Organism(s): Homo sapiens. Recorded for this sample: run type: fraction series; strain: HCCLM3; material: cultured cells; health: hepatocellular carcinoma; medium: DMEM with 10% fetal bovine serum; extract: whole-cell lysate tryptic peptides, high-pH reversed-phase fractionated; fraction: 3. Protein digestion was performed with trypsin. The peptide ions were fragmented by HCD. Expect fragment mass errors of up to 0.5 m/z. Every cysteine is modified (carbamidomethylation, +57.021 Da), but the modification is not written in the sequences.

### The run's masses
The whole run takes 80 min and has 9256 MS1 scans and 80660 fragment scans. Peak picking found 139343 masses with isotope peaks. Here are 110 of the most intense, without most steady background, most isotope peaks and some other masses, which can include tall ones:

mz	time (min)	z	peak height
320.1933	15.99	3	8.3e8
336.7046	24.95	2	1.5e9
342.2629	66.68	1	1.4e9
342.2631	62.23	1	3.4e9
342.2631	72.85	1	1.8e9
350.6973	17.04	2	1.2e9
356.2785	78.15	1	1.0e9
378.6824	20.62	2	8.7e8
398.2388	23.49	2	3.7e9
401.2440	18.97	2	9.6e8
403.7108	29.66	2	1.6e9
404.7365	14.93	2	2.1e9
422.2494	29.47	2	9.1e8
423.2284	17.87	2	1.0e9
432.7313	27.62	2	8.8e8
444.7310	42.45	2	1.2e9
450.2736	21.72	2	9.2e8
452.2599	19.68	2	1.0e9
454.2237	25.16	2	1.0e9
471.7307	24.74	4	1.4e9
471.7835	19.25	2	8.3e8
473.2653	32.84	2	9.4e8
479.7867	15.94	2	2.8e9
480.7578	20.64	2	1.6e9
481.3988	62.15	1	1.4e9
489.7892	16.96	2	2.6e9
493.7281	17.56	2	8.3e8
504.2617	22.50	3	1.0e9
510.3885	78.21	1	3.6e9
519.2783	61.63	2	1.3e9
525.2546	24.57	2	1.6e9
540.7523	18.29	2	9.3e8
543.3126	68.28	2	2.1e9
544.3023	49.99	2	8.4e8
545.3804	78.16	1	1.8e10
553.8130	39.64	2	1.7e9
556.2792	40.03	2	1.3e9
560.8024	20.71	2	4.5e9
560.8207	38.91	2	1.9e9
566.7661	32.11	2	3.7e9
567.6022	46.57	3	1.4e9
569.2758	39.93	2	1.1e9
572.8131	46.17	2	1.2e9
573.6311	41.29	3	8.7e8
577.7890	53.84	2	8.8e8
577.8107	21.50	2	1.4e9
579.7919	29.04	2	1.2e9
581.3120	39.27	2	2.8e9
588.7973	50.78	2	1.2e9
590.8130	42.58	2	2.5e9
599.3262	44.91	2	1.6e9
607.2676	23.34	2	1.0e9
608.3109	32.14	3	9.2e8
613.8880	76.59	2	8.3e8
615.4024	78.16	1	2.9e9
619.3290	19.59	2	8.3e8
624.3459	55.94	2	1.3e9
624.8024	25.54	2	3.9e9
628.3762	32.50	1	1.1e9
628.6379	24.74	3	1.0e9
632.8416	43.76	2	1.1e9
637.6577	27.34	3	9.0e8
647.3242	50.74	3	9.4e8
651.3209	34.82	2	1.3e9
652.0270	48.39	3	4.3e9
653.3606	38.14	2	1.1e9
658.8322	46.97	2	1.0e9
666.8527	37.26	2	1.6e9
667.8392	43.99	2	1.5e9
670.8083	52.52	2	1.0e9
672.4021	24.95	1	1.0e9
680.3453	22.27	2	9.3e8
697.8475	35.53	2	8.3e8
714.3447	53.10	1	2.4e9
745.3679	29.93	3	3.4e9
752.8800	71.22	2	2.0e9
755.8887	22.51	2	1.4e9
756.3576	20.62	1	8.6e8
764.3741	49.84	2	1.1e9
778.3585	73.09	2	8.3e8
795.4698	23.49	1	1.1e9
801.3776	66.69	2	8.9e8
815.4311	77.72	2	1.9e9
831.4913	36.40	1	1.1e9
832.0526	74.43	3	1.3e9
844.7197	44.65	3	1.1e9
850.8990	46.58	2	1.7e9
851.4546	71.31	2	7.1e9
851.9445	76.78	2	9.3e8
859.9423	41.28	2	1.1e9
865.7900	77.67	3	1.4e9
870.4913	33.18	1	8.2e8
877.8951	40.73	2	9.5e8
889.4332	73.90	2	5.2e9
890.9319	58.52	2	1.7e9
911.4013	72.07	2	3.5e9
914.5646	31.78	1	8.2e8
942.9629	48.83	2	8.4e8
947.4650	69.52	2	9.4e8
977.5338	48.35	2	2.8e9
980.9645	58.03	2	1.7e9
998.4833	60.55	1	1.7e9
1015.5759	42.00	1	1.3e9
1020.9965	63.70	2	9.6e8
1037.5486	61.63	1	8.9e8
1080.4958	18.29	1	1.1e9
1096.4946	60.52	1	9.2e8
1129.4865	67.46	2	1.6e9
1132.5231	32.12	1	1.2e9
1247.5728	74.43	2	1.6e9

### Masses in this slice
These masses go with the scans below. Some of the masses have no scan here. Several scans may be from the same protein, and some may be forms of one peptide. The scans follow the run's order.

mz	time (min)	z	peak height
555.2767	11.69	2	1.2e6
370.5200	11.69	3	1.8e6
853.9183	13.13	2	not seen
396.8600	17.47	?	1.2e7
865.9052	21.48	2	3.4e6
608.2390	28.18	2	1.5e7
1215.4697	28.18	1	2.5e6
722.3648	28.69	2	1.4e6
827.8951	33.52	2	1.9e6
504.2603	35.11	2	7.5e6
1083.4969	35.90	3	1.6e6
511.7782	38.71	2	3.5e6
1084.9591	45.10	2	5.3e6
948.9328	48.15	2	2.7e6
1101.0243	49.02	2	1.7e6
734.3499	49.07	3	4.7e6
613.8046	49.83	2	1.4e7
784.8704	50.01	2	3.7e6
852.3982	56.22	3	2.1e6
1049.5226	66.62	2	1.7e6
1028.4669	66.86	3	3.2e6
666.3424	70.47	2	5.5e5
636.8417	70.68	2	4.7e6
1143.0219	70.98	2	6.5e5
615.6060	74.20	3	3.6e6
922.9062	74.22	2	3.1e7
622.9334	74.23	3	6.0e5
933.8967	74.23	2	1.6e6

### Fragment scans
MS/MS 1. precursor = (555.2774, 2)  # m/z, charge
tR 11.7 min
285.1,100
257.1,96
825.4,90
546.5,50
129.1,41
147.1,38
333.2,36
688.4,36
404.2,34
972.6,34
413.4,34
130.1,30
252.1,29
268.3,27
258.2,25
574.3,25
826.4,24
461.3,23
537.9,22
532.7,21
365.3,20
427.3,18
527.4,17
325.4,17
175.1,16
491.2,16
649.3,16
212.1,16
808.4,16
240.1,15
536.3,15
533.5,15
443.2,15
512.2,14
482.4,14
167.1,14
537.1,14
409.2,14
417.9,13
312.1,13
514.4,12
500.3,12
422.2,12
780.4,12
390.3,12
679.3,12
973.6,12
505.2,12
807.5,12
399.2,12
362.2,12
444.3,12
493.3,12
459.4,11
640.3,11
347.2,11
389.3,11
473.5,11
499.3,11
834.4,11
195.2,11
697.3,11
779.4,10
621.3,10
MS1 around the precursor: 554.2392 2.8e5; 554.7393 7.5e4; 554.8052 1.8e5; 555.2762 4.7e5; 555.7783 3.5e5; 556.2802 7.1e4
Marked peaks:
- 129.1: y1-H2O
- 147.1: y1
- 257.1: a2
- 285.1: b2
- 333.2: y3
- 404.2: b3-H2O
- 413.4: y7++
- 422.2: b3
- 443.2: y4-H2O
- 461.3: y4
- 536.3: b4
- 546.5: prec-H2O++
- 574.3: y5
- 649.3: b5
- 688.4: y6
- 808.4: y7-NH3
- 825.4: y7
- 826.4: y7 M+1
- 834.4: b7
- 972.6: y8
- 973.6: y8 M+1
Assignment: HFHNLQGEK (secure)

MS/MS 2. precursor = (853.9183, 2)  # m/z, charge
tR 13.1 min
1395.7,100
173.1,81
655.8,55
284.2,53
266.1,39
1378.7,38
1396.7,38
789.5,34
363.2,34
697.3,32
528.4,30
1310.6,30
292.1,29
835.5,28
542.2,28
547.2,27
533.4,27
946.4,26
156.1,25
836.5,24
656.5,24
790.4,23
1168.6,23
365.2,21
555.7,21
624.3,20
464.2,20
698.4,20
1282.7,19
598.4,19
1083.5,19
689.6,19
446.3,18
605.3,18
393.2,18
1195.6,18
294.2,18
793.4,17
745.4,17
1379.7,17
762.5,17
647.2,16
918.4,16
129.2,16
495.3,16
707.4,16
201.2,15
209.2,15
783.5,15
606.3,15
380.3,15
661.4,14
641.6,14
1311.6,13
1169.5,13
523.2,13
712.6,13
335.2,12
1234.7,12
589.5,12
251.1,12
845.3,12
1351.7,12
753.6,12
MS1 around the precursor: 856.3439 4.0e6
Marked peaks:
- 129.2: y1-H2O
- 173.1: a2
- 201.2: b2
- 266.1: y2-H2O
- 284.2: y2
- 380.3: y3-NH3
- 589.5: y9++
- 624.3: y5
- 655.8: b12++
- 661.4: y11++
- 712.6: b13++
- 845.3: prec-H2O++
- 946.4: b9
- 1083.5: b10
- 1234.7: y10
- 1310.6: b12
- 1311.6: b12 M+1
- 1378.7: y12
- 1379.7: y12 M+1
Assignment: TVQGSGHQEHINIHK and a sodium ion in place of a proton (+21.982 Da), position not fixed by the fragments (probable)

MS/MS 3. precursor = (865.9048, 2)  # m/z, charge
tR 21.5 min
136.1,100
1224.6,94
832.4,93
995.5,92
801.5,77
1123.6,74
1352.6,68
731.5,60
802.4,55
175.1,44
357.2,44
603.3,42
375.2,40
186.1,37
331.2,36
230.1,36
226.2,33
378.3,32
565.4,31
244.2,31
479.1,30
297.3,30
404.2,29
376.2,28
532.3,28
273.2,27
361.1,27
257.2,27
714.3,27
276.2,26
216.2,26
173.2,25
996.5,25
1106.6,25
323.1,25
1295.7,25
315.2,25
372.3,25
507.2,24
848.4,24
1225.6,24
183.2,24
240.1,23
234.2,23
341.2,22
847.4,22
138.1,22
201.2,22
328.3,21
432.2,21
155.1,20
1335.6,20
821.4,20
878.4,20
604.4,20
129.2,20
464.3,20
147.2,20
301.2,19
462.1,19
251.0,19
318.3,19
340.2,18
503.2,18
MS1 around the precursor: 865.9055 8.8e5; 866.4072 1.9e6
Marked peaks:
- 175.1: y1
- 251.0: b2
- 276.2: y2
- 361.1: b3-H2O
- 404.2: y3
- 507.2: b5
- 532.3: y4
- 603.3: y5
- 604.4: y5 M+1
- 714.3: y6-NH3
- 731.5: y6
- 832.4: y7
- 995.5: y8
- 996.5: y8 M+1
- 1106.6: y9-NH3
- 1123.6: y9
- 1224.6: y10
- 1225.6: y10 M+1
- 1295.7: y11
- 1335.6: y12-NH3
- 1352.6: y12
Assignment: YSQGATQYTQAQQTR (secure)

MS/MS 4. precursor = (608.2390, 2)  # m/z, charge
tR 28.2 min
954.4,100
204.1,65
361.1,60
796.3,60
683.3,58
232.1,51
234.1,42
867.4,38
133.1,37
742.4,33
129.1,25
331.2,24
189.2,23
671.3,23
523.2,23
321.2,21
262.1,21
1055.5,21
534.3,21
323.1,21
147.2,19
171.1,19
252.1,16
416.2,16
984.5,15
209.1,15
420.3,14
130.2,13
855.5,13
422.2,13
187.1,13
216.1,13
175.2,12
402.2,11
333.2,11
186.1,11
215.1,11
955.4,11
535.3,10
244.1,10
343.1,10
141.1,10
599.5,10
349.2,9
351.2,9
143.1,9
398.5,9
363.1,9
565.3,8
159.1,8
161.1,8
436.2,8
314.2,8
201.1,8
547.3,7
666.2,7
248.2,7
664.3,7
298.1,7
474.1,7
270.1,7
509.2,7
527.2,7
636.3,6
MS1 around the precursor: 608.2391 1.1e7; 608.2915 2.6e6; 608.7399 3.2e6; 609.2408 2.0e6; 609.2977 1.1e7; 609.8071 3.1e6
Marked peaks:
- 133.1: a1
- 175.2: y1
- 215.1: y2-NH3
- 232.1: y2
- 234.1: a2
- 244.1: b2-H2O
- 262.1: b2
- 321.2: a3
- 331.2: b3-H2O
- 349.2: b3
- 363.1: y3
- 402.2: b4-H2O
- 420.3: b4
- 523.2: y4
- 599.5: prec-H2O++
- 666.2: y5-NH3
- 683.3: y5
- 796.3: y6
- 867.4: y7
- 954.4: y8
- 955.4: y8 M+1
- 1055.5: y9
Assignment: CTSALCCMGR (secure)

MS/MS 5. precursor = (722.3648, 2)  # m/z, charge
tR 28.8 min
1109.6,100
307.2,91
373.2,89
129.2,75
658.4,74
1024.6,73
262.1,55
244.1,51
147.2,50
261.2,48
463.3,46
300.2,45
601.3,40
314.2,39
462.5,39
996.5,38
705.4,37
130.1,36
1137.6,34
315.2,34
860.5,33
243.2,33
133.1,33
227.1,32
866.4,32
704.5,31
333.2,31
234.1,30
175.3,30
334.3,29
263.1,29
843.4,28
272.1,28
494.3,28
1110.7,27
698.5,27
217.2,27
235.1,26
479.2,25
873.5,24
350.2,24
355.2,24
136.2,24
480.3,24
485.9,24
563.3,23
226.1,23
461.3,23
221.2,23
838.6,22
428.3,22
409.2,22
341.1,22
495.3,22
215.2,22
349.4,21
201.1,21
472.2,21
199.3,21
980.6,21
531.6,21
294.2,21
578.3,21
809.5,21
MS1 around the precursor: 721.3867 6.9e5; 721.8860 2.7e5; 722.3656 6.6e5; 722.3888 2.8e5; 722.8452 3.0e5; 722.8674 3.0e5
Marked peaks:
- 129.2: y1-H2O
- 147.2: y1
- 175.3: a2
- 307.2: y2
- 472.2: b4
- 578.3: y5
- 601.3: b5
- 698.5: b6
- 843.4: y8
- 866.4: b8
- 1024.6: b10
- 1137.6: b11
Assignment: DSLREPPATGLCK (secure)

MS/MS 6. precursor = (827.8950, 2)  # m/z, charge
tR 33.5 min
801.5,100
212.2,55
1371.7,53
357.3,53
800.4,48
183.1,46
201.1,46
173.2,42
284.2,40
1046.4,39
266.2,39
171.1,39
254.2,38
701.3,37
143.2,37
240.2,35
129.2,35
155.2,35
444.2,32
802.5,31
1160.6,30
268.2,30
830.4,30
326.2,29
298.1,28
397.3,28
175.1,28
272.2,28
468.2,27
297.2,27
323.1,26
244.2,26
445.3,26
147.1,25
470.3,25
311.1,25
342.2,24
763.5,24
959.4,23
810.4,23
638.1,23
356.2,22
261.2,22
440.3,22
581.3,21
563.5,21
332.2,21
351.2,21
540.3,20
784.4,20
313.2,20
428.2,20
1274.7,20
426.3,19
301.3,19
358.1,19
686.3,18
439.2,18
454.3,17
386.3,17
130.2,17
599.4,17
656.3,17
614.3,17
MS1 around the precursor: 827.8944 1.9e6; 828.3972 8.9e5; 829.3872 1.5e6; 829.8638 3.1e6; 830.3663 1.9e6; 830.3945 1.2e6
Marked peaks:
- 129.2: y1-H2O
- 143.2: a2
- 147.1: y1
- 171.1: b2
- 266.2: y2-H2O or b3-H2O
- 284.2: y2 or b3
- 426.3: y3-H2O
- 444.2: y3
- 540.3: y4-NH3
- 614.3: y5
- 686.3: y12++
- 701.3: y6
- 830.4: y7
- 959.4: y8
- 1046.4: y9
- 1160.6: y10
- 1274.7: y11
- 1371.7: y12 or b13
Assignment: GLLPNNSEESGICHK (secure)

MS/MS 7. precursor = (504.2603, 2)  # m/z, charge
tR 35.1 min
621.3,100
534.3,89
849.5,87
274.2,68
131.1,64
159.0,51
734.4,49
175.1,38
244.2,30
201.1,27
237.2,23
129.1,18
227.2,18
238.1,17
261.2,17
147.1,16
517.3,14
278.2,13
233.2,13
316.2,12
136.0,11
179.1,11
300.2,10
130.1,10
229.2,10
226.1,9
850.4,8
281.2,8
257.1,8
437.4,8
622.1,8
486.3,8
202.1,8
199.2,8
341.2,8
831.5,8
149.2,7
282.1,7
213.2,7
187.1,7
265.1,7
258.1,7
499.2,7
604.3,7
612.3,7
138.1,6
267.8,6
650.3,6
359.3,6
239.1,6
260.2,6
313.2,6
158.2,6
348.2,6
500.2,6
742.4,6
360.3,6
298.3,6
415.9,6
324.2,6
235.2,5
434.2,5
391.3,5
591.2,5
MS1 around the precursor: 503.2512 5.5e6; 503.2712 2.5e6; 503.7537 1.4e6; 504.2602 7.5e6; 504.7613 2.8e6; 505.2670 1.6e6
Marked peaks:
- 131.1: a2
- 136.0: immonium Y
- 158.2: y1-NH3
- 159.0: b2
- 175.1: y1
- 257.1: y2-NH3 or b3-NH3
- 267.8: y4++
- 274.2: y2
- 437.4: y3
- 517.3: y4-NH3
- 534.3: y4
- 604.3: y5-NH3
- 621.3: y5
- 734.4: y6
- 831.5: y7-H2O
- 849.5: y7
- 850.4: y7 M+1
Assignment: SADLSPYVR (secure)

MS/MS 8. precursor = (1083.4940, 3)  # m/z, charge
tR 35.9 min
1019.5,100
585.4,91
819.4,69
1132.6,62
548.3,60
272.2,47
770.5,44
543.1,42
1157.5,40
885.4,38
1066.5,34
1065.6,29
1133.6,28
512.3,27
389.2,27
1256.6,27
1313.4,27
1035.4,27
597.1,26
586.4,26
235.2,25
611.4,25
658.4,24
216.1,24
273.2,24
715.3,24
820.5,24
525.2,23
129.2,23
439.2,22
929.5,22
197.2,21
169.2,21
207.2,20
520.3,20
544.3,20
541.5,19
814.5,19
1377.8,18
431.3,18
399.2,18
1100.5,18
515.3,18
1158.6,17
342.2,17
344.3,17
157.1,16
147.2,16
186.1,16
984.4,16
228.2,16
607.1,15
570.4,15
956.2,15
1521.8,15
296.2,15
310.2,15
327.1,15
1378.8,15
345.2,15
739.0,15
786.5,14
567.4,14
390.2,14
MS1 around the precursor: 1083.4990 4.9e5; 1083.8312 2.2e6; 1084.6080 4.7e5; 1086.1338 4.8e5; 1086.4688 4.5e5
Marked peaks:
- 129.2: y1-H2O
- 147.2: y1
- 272.2: b6++
- 389.2: y3
- 515.3: a6
- 525.2: b6-H2O
- 543.1: b6
- 544.3: b6 M+1
- 585.4: y5
- 586.4: y5 M+1
- 658.4: b7
- 715.3: b8
- 814.5: b9
- 819.4: y7
- 820.5: y7 M+1
- 929.5: b10
- 1035.4: y9
- 1100.5: b12
- 1132.6: y10
- 1133.6: y10 M+1
- 1157.5: b13
- 1158.6: b13 M+1
- 1256.6: b14
- 1313.4: b15
- 1377.8: y13
- 1378.8: y13 M+1
- 1521.8: y15
Assignment: GSGFGHN(deam)GVDGNGVGQSQAGSGSTPSEPHPVLEK (probable)

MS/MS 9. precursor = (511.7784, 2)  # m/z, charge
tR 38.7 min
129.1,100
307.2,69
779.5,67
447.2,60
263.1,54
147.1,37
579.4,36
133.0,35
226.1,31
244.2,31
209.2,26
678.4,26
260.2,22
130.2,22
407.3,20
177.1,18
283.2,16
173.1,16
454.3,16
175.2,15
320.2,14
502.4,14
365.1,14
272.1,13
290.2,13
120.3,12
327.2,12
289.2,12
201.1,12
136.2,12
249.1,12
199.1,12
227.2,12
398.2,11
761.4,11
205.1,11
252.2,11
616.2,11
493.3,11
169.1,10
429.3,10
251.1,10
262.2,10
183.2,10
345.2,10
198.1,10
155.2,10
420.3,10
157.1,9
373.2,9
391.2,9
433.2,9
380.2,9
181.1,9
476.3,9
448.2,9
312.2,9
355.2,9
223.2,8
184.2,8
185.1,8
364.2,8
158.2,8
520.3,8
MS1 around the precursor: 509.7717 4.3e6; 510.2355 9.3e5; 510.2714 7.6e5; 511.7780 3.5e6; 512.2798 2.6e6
Marked peaks:
- 120.3: immonium F
- 129.1: y1-H2O
- 147.1: y1
- 226.1: b2-H2O
- 244.2: b2
- 260.2: y2
- 290.2: y5++
- 327.2: b3-H2O
- 345.2: b3
- 407.3: y3
- 454.3: y8++
- 579.4: y5
- 678.4: y6
- 761.4: y7-H2O
- 779.5: y7
Assignment: DKTVGDFLK (secure)

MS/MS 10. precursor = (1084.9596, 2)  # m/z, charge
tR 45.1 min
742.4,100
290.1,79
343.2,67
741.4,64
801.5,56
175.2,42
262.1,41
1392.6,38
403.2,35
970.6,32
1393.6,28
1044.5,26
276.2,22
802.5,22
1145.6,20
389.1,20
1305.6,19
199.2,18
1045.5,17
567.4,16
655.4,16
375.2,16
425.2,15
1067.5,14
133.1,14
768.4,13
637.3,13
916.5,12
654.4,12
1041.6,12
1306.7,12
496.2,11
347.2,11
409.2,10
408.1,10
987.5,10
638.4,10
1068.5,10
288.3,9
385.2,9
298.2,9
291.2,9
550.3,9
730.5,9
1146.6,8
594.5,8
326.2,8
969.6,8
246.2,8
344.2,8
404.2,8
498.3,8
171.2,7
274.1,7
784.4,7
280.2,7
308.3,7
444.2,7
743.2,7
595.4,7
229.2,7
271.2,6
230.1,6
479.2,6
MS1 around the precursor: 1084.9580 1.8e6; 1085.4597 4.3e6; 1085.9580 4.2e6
Marked peaks:
- 133.1: a1
- 175.2: y1
- 262.1: a2
- 271.2: y2-NH3
- 288.3: y2
- 290.1: b2
- 375.2: a3
- 385.2: b3-H2O
- 403.2: b3
- 404.2: b3 M+1
- 408.1: y3-NH3
- 425.2: y3
- 479.2: y4-NH3
- 496.2: y4
- 550.3: y5-NH3
- 567.4: y5
- 730.5: y6
- 784.4: y7-NH3
- 801.5: y7
- 802.5: y7 M+1
- 916.5: y8
- 969.6: y9-H2O
- 987.5: y9
- 1044.5: y10
- 1045.5: y10 M+1
- 1145.6: y11
- 1146.6: y11 M+1
- 1305.6: y12
- 1306.7: y12 M+1
- 1392.6: y13
- 1393.6: y13 M+1
Assignment: CELCDVSCTGADAYAAHIR (secure)

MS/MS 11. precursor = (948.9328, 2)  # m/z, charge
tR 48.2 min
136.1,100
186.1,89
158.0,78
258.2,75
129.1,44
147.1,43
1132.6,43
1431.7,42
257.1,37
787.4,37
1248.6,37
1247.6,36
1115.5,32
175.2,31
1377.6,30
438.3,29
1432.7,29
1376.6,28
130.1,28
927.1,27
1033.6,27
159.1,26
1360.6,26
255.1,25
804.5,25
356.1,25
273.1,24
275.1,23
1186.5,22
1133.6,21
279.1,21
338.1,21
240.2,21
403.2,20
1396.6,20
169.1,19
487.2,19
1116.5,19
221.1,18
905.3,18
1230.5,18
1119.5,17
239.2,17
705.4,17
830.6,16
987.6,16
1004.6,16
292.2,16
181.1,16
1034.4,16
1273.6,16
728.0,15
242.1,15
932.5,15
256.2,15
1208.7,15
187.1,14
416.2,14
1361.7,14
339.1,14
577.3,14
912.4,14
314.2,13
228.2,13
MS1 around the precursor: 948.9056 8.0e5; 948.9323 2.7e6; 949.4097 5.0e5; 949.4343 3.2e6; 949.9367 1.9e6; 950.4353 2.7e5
Marked peaks: none
Assignment: unassigned

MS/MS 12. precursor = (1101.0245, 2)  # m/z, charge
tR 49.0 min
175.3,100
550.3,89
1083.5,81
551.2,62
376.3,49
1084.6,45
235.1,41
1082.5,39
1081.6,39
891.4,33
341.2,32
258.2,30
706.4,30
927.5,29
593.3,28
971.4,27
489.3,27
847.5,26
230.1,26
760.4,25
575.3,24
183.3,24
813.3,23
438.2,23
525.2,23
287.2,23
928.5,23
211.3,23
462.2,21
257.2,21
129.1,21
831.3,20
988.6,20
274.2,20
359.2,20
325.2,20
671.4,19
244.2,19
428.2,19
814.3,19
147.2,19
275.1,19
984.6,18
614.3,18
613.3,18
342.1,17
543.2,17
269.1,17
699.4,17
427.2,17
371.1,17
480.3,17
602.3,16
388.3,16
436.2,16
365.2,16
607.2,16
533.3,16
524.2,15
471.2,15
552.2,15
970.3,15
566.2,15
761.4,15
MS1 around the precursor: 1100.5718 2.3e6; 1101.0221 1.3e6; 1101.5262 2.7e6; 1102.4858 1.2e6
Marked peaks:
- 129.1: y1-H2O
- 147.2: y1
- 257.2: y2-H2O
- 258.2: y2-NH3
- 269.1: b3-H2O
- 287.2: b3
- 359.2: y3-NH3
- 371.1: b4-NH3
- 376.3: y3
- 388.3: b4
- 427.2: b5-H2O
- 428.2: b5-NH3
- 489.3: y4
- 543.2: b6-NH3
- 602.3: y5
- 613.3: b7-H2O
- 614.3: b7-NH3
- 760.4: b8-H2O or y7
- 847.5: y8
- 984.6: y9
- 1081.6: y10
Assignment: DGNTGDAFDINPHSGTIITQK (secure)

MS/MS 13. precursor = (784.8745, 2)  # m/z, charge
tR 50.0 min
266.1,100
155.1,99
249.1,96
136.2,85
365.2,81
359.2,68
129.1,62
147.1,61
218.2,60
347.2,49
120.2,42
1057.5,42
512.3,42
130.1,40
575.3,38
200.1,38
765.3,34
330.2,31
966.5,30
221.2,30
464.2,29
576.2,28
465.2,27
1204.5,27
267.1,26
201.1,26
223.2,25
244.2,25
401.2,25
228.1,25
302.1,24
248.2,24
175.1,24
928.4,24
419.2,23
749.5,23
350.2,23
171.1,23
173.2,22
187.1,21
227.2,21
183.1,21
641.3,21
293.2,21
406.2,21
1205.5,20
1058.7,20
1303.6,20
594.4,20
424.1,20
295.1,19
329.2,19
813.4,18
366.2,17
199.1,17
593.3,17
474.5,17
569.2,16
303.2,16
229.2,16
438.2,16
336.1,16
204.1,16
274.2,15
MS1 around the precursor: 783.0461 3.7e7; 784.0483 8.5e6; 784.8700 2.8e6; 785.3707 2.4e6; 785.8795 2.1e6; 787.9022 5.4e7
Marked peaks:
- 120.2: immonium F
- 129.1: y1-H2O
- 136.2: immonium Y
- 147.1: y1
- 200.1: y2-H2O
- 218.2: y2
- 248.2: b2-H2O
- 249.1: b2-NH3
- 266.1: b2
- 347.2: y3-H2O or b3-H2O
- 365.2: y3 or b3
- 464.2: b4
- 512.3: y4
- 575.3: b5-H2O
- 593.3: b5
- 641.3: y5
- 765.3: b7
- 928.4: b8
- 1057.5: b9
- 1058.7: b9 M+1
- 1204.5: y10 or b10
- 1303.6: y11
Assignment: HQVVEDGYEFFAK (secure)

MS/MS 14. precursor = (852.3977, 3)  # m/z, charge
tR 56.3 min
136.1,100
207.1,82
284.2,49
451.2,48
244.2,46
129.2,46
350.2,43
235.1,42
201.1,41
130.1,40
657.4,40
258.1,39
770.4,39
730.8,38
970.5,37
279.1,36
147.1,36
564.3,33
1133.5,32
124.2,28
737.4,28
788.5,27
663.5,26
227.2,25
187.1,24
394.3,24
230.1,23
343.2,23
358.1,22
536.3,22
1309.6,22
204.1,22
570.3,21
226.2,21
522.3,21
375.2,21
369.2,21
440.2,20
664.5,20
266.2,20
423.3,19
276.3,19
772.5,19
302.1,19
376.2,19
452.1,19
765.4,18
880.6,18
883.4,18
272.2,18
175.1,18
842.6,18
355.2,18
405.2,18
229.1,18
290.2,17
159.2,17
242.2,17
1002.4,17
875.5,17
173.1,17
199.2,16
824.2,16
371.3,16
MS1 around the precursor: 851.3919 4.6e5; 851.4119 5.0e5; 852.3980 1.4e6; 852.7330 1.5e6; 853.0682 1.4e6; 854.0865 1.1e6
Marked peaks:
- 129.2: y1-H2O
- 136.1: immonium Y
- 147.1: y1
- 207.1: a2
- 235.1: b2
- 266.2: y2-H2O
- 284.2: y2
- 350.2: b3
- 536.3: b5
- 570.3: y5
- 657.4: y6
- 770.4: y7
- 883.4: y8
- 970.5: y9
- 1133.5: y10
Assignment: AYDADSSDIDKLQYSILSGNDHK (secure)

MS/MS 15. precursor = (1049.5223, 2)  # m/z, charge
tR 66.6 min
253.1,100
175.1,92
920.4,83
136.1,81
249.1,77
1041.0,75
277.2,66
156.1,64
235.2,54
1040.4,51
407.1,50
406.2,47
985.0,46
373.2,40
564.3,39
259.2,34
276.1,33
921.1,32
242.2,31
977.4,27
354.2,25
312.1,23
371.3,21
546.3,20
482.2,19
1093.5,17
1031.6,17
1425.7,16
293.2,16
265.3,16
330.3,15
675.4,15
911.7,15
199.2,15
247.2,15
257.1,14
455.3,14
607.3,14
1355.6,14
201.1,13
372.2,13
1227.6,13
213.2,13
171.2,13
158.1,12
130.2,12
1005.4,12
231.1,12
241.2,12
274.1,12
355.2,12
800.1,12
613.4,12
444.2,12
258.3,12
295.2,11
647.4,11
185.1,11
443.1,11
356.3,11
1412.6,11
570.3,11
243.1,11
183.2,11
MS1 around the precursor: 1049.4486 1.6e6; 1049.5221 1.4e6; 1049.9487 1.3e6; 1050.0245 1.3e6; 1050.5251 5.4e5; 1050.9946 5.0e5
Marked peaks:
- 136.1: immonium Y
- 158.1: y1-NH3
- 175.1: y1
- 231.1: a2
- 241.2: b2-H2O
- 257.1: y2-NH3
- 259.2: b2
- 274.1: y2
- 354.2: b3-H2O
- 373.2: y3
- 482.2: b4-H2O
- 613.4: b5
- 800.1: y14++
- 920.4: y16++
- 977.4: a8
- 985.0: y17++
- 1005.4: b8
- 1040.4: prec-H2O++
- 1093.5: y10
- 1227.6: y11-NH3
- 1355.6: y12-NH3
- 1412.6: a12
Assignment: EELQLLQEQGSYVGEVVR with a sodium ion in place of a proton (+21.982 Da) (unlocalised) (probable)

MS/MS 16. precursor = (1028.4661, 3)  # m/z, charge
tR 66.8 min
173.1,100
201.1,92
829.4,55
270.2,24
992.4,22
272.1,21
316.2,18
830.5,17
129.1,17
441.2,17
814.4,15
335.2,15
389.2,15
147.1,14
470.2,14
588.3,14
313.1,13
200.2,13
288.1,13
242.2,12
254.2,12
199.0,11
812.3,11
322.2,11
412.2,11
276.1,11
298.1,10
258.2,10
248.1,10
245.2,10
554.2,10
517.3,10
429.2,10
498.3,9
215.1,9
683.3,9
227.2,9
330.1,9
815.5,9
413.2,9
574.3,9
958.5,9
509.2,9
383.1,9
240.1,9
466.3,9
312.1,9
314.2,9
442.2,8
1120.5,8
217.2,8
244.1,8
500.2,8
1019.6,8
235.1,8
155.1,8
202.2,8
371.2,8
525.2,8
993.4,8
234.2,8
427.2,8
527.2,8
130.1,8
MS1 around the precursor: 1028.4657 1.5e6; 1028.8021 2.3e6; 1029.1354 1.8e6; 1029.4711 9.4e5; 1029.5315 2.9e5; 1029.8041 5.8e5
Marked peaks:
- 129.1: y1-H2O
- 147.1: y1
- 173.1: a2
- 201.1: b2
- 244.1: a3
- 254.2: b3-H2O
- 258.2: y2-H2O
- 272.1: b3
- 276.1: y2
- 371.2: y3-H2O
- 389.2: y3
- 470.2: b5-H2O
- 500.2: y4-NH3
- 517.3: y4
- 588.3: y5
- 829.4: y8
- 830.5: y8 M+1
- 958.5: y9
- 1120.5: y21++
Assignment: SLAESIDEALNCHPSGPMSEEPGSAQLEK (probable)

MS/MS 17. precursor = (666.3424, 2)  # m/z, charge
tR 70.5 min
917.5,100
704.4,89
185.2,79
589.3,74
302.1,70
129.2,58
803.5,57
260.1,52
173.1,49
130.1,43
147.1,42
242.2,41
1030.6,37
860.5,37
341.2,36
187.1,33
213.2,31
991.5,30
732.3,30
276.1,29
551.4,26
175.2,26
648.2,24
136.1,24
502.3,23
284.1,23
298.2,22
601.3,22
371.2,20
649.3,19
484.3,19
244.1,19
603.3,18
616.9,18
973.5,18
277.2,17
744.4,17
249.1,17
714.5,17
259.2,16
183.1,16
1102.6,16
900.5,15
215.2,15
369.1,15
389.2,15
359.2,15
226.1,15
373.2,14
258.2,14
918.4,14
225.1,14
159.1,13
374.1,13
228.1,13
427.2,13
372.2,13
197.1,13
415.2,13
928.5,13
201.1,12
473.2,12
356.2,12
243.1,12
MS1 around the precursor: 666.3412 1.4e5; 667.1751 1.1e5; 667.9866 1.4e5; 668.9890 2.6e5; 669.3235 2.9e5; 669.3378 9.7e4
Marked peaks:
- 173.1: b2
- 175.2: y1
- 258.2: y2-H2O
- 276.1: y2
- 284.1: b3-H2O
- 302.1: b3
- 371.2: y3-H2O
- 389.2: y3
- 415.2: b4
- 502.3: y4
- 589.3: y5
- 704.4: y6
- 803.5: y7
- 900.5: y8-NH3
- 917.5: y8
- 918.4: y8 M+1
- 1030.6: y9
Assignment: DGELNVDSLITR (secure)

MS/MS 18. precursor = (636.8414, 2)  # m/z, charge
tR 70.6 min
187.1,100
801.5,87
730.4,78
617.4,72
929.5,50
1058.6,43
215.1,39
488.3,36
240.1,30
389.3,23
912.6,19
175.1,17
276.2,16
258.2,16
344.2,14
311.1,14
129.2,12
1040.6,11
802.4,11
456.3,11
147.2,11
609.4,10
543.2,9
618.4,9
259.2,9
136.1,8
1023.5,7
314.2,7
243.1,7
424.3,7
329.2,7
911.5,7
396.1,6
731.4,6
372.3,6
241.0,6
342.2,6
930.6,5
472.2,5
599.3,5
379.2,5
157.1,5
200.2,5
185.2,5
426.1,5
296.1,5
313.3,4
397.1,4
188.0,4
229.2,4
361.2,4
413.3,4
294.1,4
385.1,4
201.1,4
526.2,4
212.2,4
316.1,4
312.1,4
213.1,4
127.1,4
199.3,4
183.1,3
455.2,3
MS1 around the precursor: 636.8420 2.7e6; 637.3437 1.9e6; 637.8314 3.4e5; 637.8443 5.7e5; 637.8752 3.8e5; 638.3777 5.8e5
Marked peaks:
- 157.1: y1-H2O
- 175.1: y1
- 187.1: a2
- 215.1: b2
- 258.2: y2-H2O
- 276.2: y2
- 316.1: a3
- 344.2: b3
- 372.3: y3-NH3
- 389.3: y3
- 455.2: b4-NH3
- 456.3: y8-H2O++
- 472.2: b4
- 488.3: y4
- 526.2: b5-NH3
- 543.2: b5
- 599.3: y5-H2O
- 617.4: y5
- 618.4: y5 M+1
- 730.4: y6
- 731.4: y6 M+1
- 801.5: y7
- 802.4: y7 M+1
- 911.5: y8-H2O
- 912.6: y8-NH3
- 929.5: y8
- 930.6: y8 M+1
- 1040.6: y9-H2O
- 1058.6: y9
Assignment: DVEQAIEVLTR (secure)

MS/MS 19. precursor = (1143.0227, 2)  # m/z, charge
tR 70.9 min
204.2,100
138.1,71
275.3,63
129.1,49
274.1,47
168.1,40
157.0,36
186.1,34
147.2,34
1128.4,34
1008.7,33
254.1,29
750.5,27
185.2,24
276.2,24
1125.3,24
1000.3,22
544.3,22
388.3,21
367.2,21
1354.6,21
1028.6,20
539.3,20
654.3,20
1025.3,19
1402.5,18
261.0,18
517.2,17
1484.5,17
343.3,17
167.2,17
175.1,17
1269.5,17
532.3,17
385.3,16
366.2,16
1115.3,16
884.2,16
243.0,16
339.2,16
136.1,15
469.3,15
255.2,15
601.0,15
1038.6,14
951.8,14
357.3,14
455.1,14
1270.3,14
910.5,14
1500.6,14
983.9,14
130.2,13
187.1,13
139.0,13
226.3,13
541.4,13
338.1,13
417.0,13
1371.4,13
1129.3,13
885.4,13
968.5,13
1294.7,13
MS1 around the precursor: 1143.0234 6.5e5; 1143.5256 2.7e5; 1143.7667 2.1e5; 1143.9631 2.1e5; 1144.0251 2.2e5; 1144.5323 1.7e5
Marked peaks:
- 129.1: a2
- 147.2: y1
- 157.0: b2
- 186.1: y2-H2O
- 204.2: y2
- 275.3: y3
- 339.2: a4
- 367.2: b4
- 388.3: y4
- 539.3: y5
- 541.4: b6
- 654.3: y6 or b7
- 884.2: y8
- 1008.7: y18++
- 1128.4: y10
- 1129.3: y10 M+1
- 1371.4: y12
- 1484.5: y13
Assignment: GVIPSSLFLQDDEDDDELAGK, carrying a sodium ion in place of a proton (+21.982 Da) at an undetermined site (probable)

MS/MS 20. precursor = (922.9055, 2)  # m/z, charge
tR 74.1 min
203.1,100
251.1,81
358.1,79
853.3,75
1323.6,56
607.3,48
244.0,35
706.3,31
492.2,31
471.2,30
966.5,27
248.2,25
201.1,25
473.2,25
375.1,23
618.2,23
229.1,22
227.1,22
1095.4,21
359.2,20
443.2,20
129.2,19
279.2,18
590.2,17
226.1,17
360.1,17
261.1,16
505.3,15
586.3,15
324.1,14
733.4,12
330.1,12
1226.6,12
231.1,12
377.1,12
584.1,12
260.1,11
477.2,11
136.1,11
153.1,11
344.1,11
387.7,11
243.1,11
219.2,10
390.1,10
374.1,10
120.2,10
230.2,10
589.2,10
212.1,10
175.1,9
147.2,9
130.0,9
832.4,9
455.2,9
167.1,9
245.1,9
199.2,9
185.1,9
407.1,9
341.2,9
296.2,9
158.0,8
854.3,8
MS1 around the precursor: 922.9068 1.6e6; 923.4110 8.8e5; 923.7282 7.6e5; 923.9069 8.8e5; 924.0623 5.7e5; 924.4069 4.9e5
Marked peaks:
- 129.2: y1-H2O
- 147.2: y1
- 231.1: y2-NH3
- 248.2: y2
- 251.1: a2
- 261.1: b2-H2O
- 279.2: b2
- 377.1: y3
- 390.1: b3-NH3
- 407.1: b3
- 492.2: y4
- 505.3: b4-NH3
- 589.2: y5-H2O
- 590.2: y5-NH3
- 607.3: y5
- 706.3: y6
- 733.4: b6-NH3
- 853.3: y7
- 854.3: y7 M+1
- 966.5: y8
- 1095.4: y9
- 1226.6: y10
- 1323.6: y11
Assignment: FMQDPMEIFVDDETK (secure)

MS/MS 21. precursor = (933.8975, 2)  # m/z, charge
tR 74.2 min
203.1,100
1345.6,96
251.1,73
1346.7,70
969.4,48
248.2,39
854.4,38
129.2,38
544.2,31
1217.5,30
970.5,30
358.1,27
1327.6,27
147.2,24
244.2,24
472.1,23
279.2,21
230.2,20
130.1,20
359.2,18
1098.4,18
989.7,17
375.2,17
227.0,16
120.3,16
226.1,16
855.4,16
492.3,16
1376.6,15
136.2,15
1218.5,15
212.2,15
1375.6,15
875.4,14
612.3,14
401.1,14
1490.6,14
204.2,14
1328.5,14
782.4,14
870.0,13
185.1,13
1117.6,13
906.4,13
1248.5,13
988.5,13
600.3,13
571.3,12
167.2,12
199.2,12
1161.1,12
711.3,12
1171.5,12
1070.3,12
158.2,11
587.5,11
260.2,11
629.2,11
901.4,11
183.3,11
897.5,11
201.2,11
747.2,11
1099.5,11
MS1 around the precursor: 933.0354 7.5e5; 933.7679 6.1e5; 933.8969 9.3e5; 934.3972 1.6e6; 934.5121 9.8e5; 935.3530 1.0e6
Compared with scan 20, the neutral mass is about 21.98 Da heavier. Shared peaks include that scan's b2, y1, y2 and y4. Shifted by that mass: that scan's y5 to 629.2, y7 to 875.4, y8 to 988.5, y9 to 1117.6, y10 to 1248.5.
Marked peaks:
- 129.2: y1-H2O
- 147.2: y1
- 230.2: y2-H2O
- 248.2: y2
- 251.1: a2
- 279.2: b2
- 492.3: y4
- 612.3: y5-NH3
- 629.2: y5
- 711.3: y6-NH3
- 875.4: y7
- 988.5: y8
- 1117.6: y9
- 1248.5: y10
- 1327.6: y11-H2O
- 1328.5: y11-H2O M+1
- 1345.6: y11
- 1346.7: y11 M+1
- 1375.6: b11
- 1376.6: b11 M+1
- 1490.6: b12
Assignment: FMQDPMEIFVDDETK with a sodium ion in place of a proton (+21.982 Da); the site is not settled (probable)

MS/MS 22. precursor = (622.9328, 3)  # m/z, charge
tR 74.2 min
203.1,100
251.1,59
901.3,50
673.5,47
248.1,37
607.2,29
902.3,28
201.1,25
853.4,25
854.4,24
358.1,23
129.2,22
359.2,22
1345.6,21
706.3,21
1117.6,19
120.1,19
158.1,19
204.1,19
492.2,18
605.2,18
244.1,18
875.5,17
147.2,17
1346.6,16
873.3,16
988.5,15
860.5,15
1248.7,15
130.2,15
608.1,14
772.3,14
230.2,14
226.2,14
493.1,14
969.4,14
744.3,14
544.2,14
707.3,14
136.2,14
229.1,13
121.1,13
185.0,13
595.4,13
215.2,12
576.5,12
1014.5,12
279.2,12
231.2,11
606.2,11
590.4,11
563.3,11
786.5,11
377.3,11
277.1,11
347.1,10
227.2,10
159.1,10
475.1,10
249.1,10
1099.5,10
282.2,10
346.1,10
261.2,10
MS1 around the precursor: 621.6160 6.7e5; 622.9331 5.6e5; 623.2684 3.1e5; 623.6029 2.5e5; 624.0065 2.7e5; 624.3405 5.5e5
The same neutral mass as scan 21, at another charge and at about the same time. A modification may sit on another residue here, which would move the fragments between the two sites. Shared peaks include that scan's b2, y1, y2, y4, y9, y10 and y11.
Marked peaks:
- 120.1: immonium F
- 147.2: y1
- 248.1: y2
- 251.1: a2
- 261.2: b2-H2O
- 279.2: b2
- 377.3: y3
- 492.2: y4
- 607.2: y5
- 608.1: y5 M+1
- 673.5: y11++
- 706.3: y6
- 853.4: y7
- 860.5: y14++
- 901.3: b7
- 902.3: b7 M+1
- 1014.5: b8
- 1099.5: y9-H2O
- 1117.6: y9
- 1248.7: y10
- 1345.6: y11
- 1346.6: y11 M+1
Assignment: FMQDPMEIFVDDETK with a sodium ion in place of a proton (+21.982 Da) (unlocalised) (probable)

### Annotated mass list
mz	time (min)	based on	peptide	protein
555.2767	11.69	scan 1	HFHNLQGEK	RDH11
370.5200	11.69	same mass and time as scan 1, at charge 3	HFHNLQGEK	RDH11
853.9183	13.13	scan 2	TVQGSGHQEHINIHK with a sodium ion in place of a proton (+21.982 Da); the site is not settled	CTTN
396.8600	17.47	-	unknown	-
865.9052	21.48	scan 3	YSQGATQYTQAQQTR	ZFR
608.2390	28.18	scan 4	CTSALCCMGR	OAS3
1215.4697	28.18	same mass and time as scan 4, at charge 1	CTSALCCMGR	OAS3
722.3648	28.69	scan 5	DSLREPPATGLCK	IQSEC2
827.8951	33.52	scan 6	GLLPNNSEESGICHK	XPR1
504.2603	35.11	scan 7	SADLSPYVR	AP3B1
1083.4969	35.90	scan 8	GSGFGHN(deam)GVDGNGVGQSQAGSGSTPSEPHPVLEK	YTHDF2
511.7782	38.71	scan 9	DKTVGDFLK	OAS3
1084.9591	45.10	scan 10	CELCDVSCTGADAYAAHIR	ZFR
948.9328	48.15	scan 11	unknown	-
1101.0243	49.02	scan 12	DGNTGDAFDINPHSGTIITQK	FAT1
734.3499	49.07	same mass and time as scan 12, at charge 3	DGNTGDAFDINPHSGTIITQK	FAT1
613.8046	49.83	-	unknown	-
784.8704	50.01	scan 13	HQVVEDGYEFFAK	PPP1CB (or a close relative)
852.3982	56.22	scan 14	AYDADSSDIDKLQYSILSGNDHK	FAT1
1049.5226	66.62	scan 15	EELQLLQEQGSYVGEVVR with a sodium ion in place of a proton (+21.982 Da) (unlocalised)	PSMC5
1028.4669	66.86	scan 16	SLAESIDEALNCHPSGPMSEEPGSAQLEK	IQSEC2
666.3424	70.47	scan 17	DGELNVDSLITR	PPP1CB
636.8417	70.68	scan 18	DVEQAIEVLTR	CUX1
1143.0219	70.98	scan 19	GVIPSSLFLQDDEDDDELAGK with a sodium ion in place of a proton (+21.982 Da); the site is not settled	WFS1
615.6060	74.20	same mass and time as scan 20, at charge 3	FMQDPMEIFVDDETK	DDX39B
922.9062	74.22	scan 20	FMQDPMEIFVDDETK	DDX39B
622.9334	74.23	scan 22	FMQDPMEIFVDDETK + a sodium ion in place of a proton (+21.982 Da) (site open)	DDX39B
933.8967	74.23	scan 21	FMQDPMEIFVDDETK with a sodium ion in place of a proton (+21.982 Da) (unlocalised)	DDX39B

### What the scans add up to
- Scans 3 and 10: 2 peptides of Zinc finger RNA-binding protein (ZFR, Q96KR1). These scans cover residues 194-208 and 384-402 of its 1074 residues.
- Scans 4 and 9: 2 peptides of 2'-5'-oligoadenylate synthase 3 (OAS3, Q9Y6K5). These scans cover residues 1020-1028 and 1064-1073 of its 1087 residues.
- Scans 5 and 16: 2 peptides of IQ motif and SEC7 domain-containing protein 2 (IQSEC2, Q5JU85). These scans cover residues 470-498 and 719-731 of its 1488 residues.
- Scans 12 and 14: 2 peptides of Protocadherin Fat 1 (FAT1, Q14517). These scans cover residues 1703-1723 and 2414-2436 of its 4588 residues.
- Scans 13 and 17: 2 peptides of Serine/threonine-protein phosphatase PP1-beta catalytic subunit (PPP1CB, P62140). These scans cover residues 3-14 and 247-259 of its 327 residues. 1 of the peptides could also come from a close relative.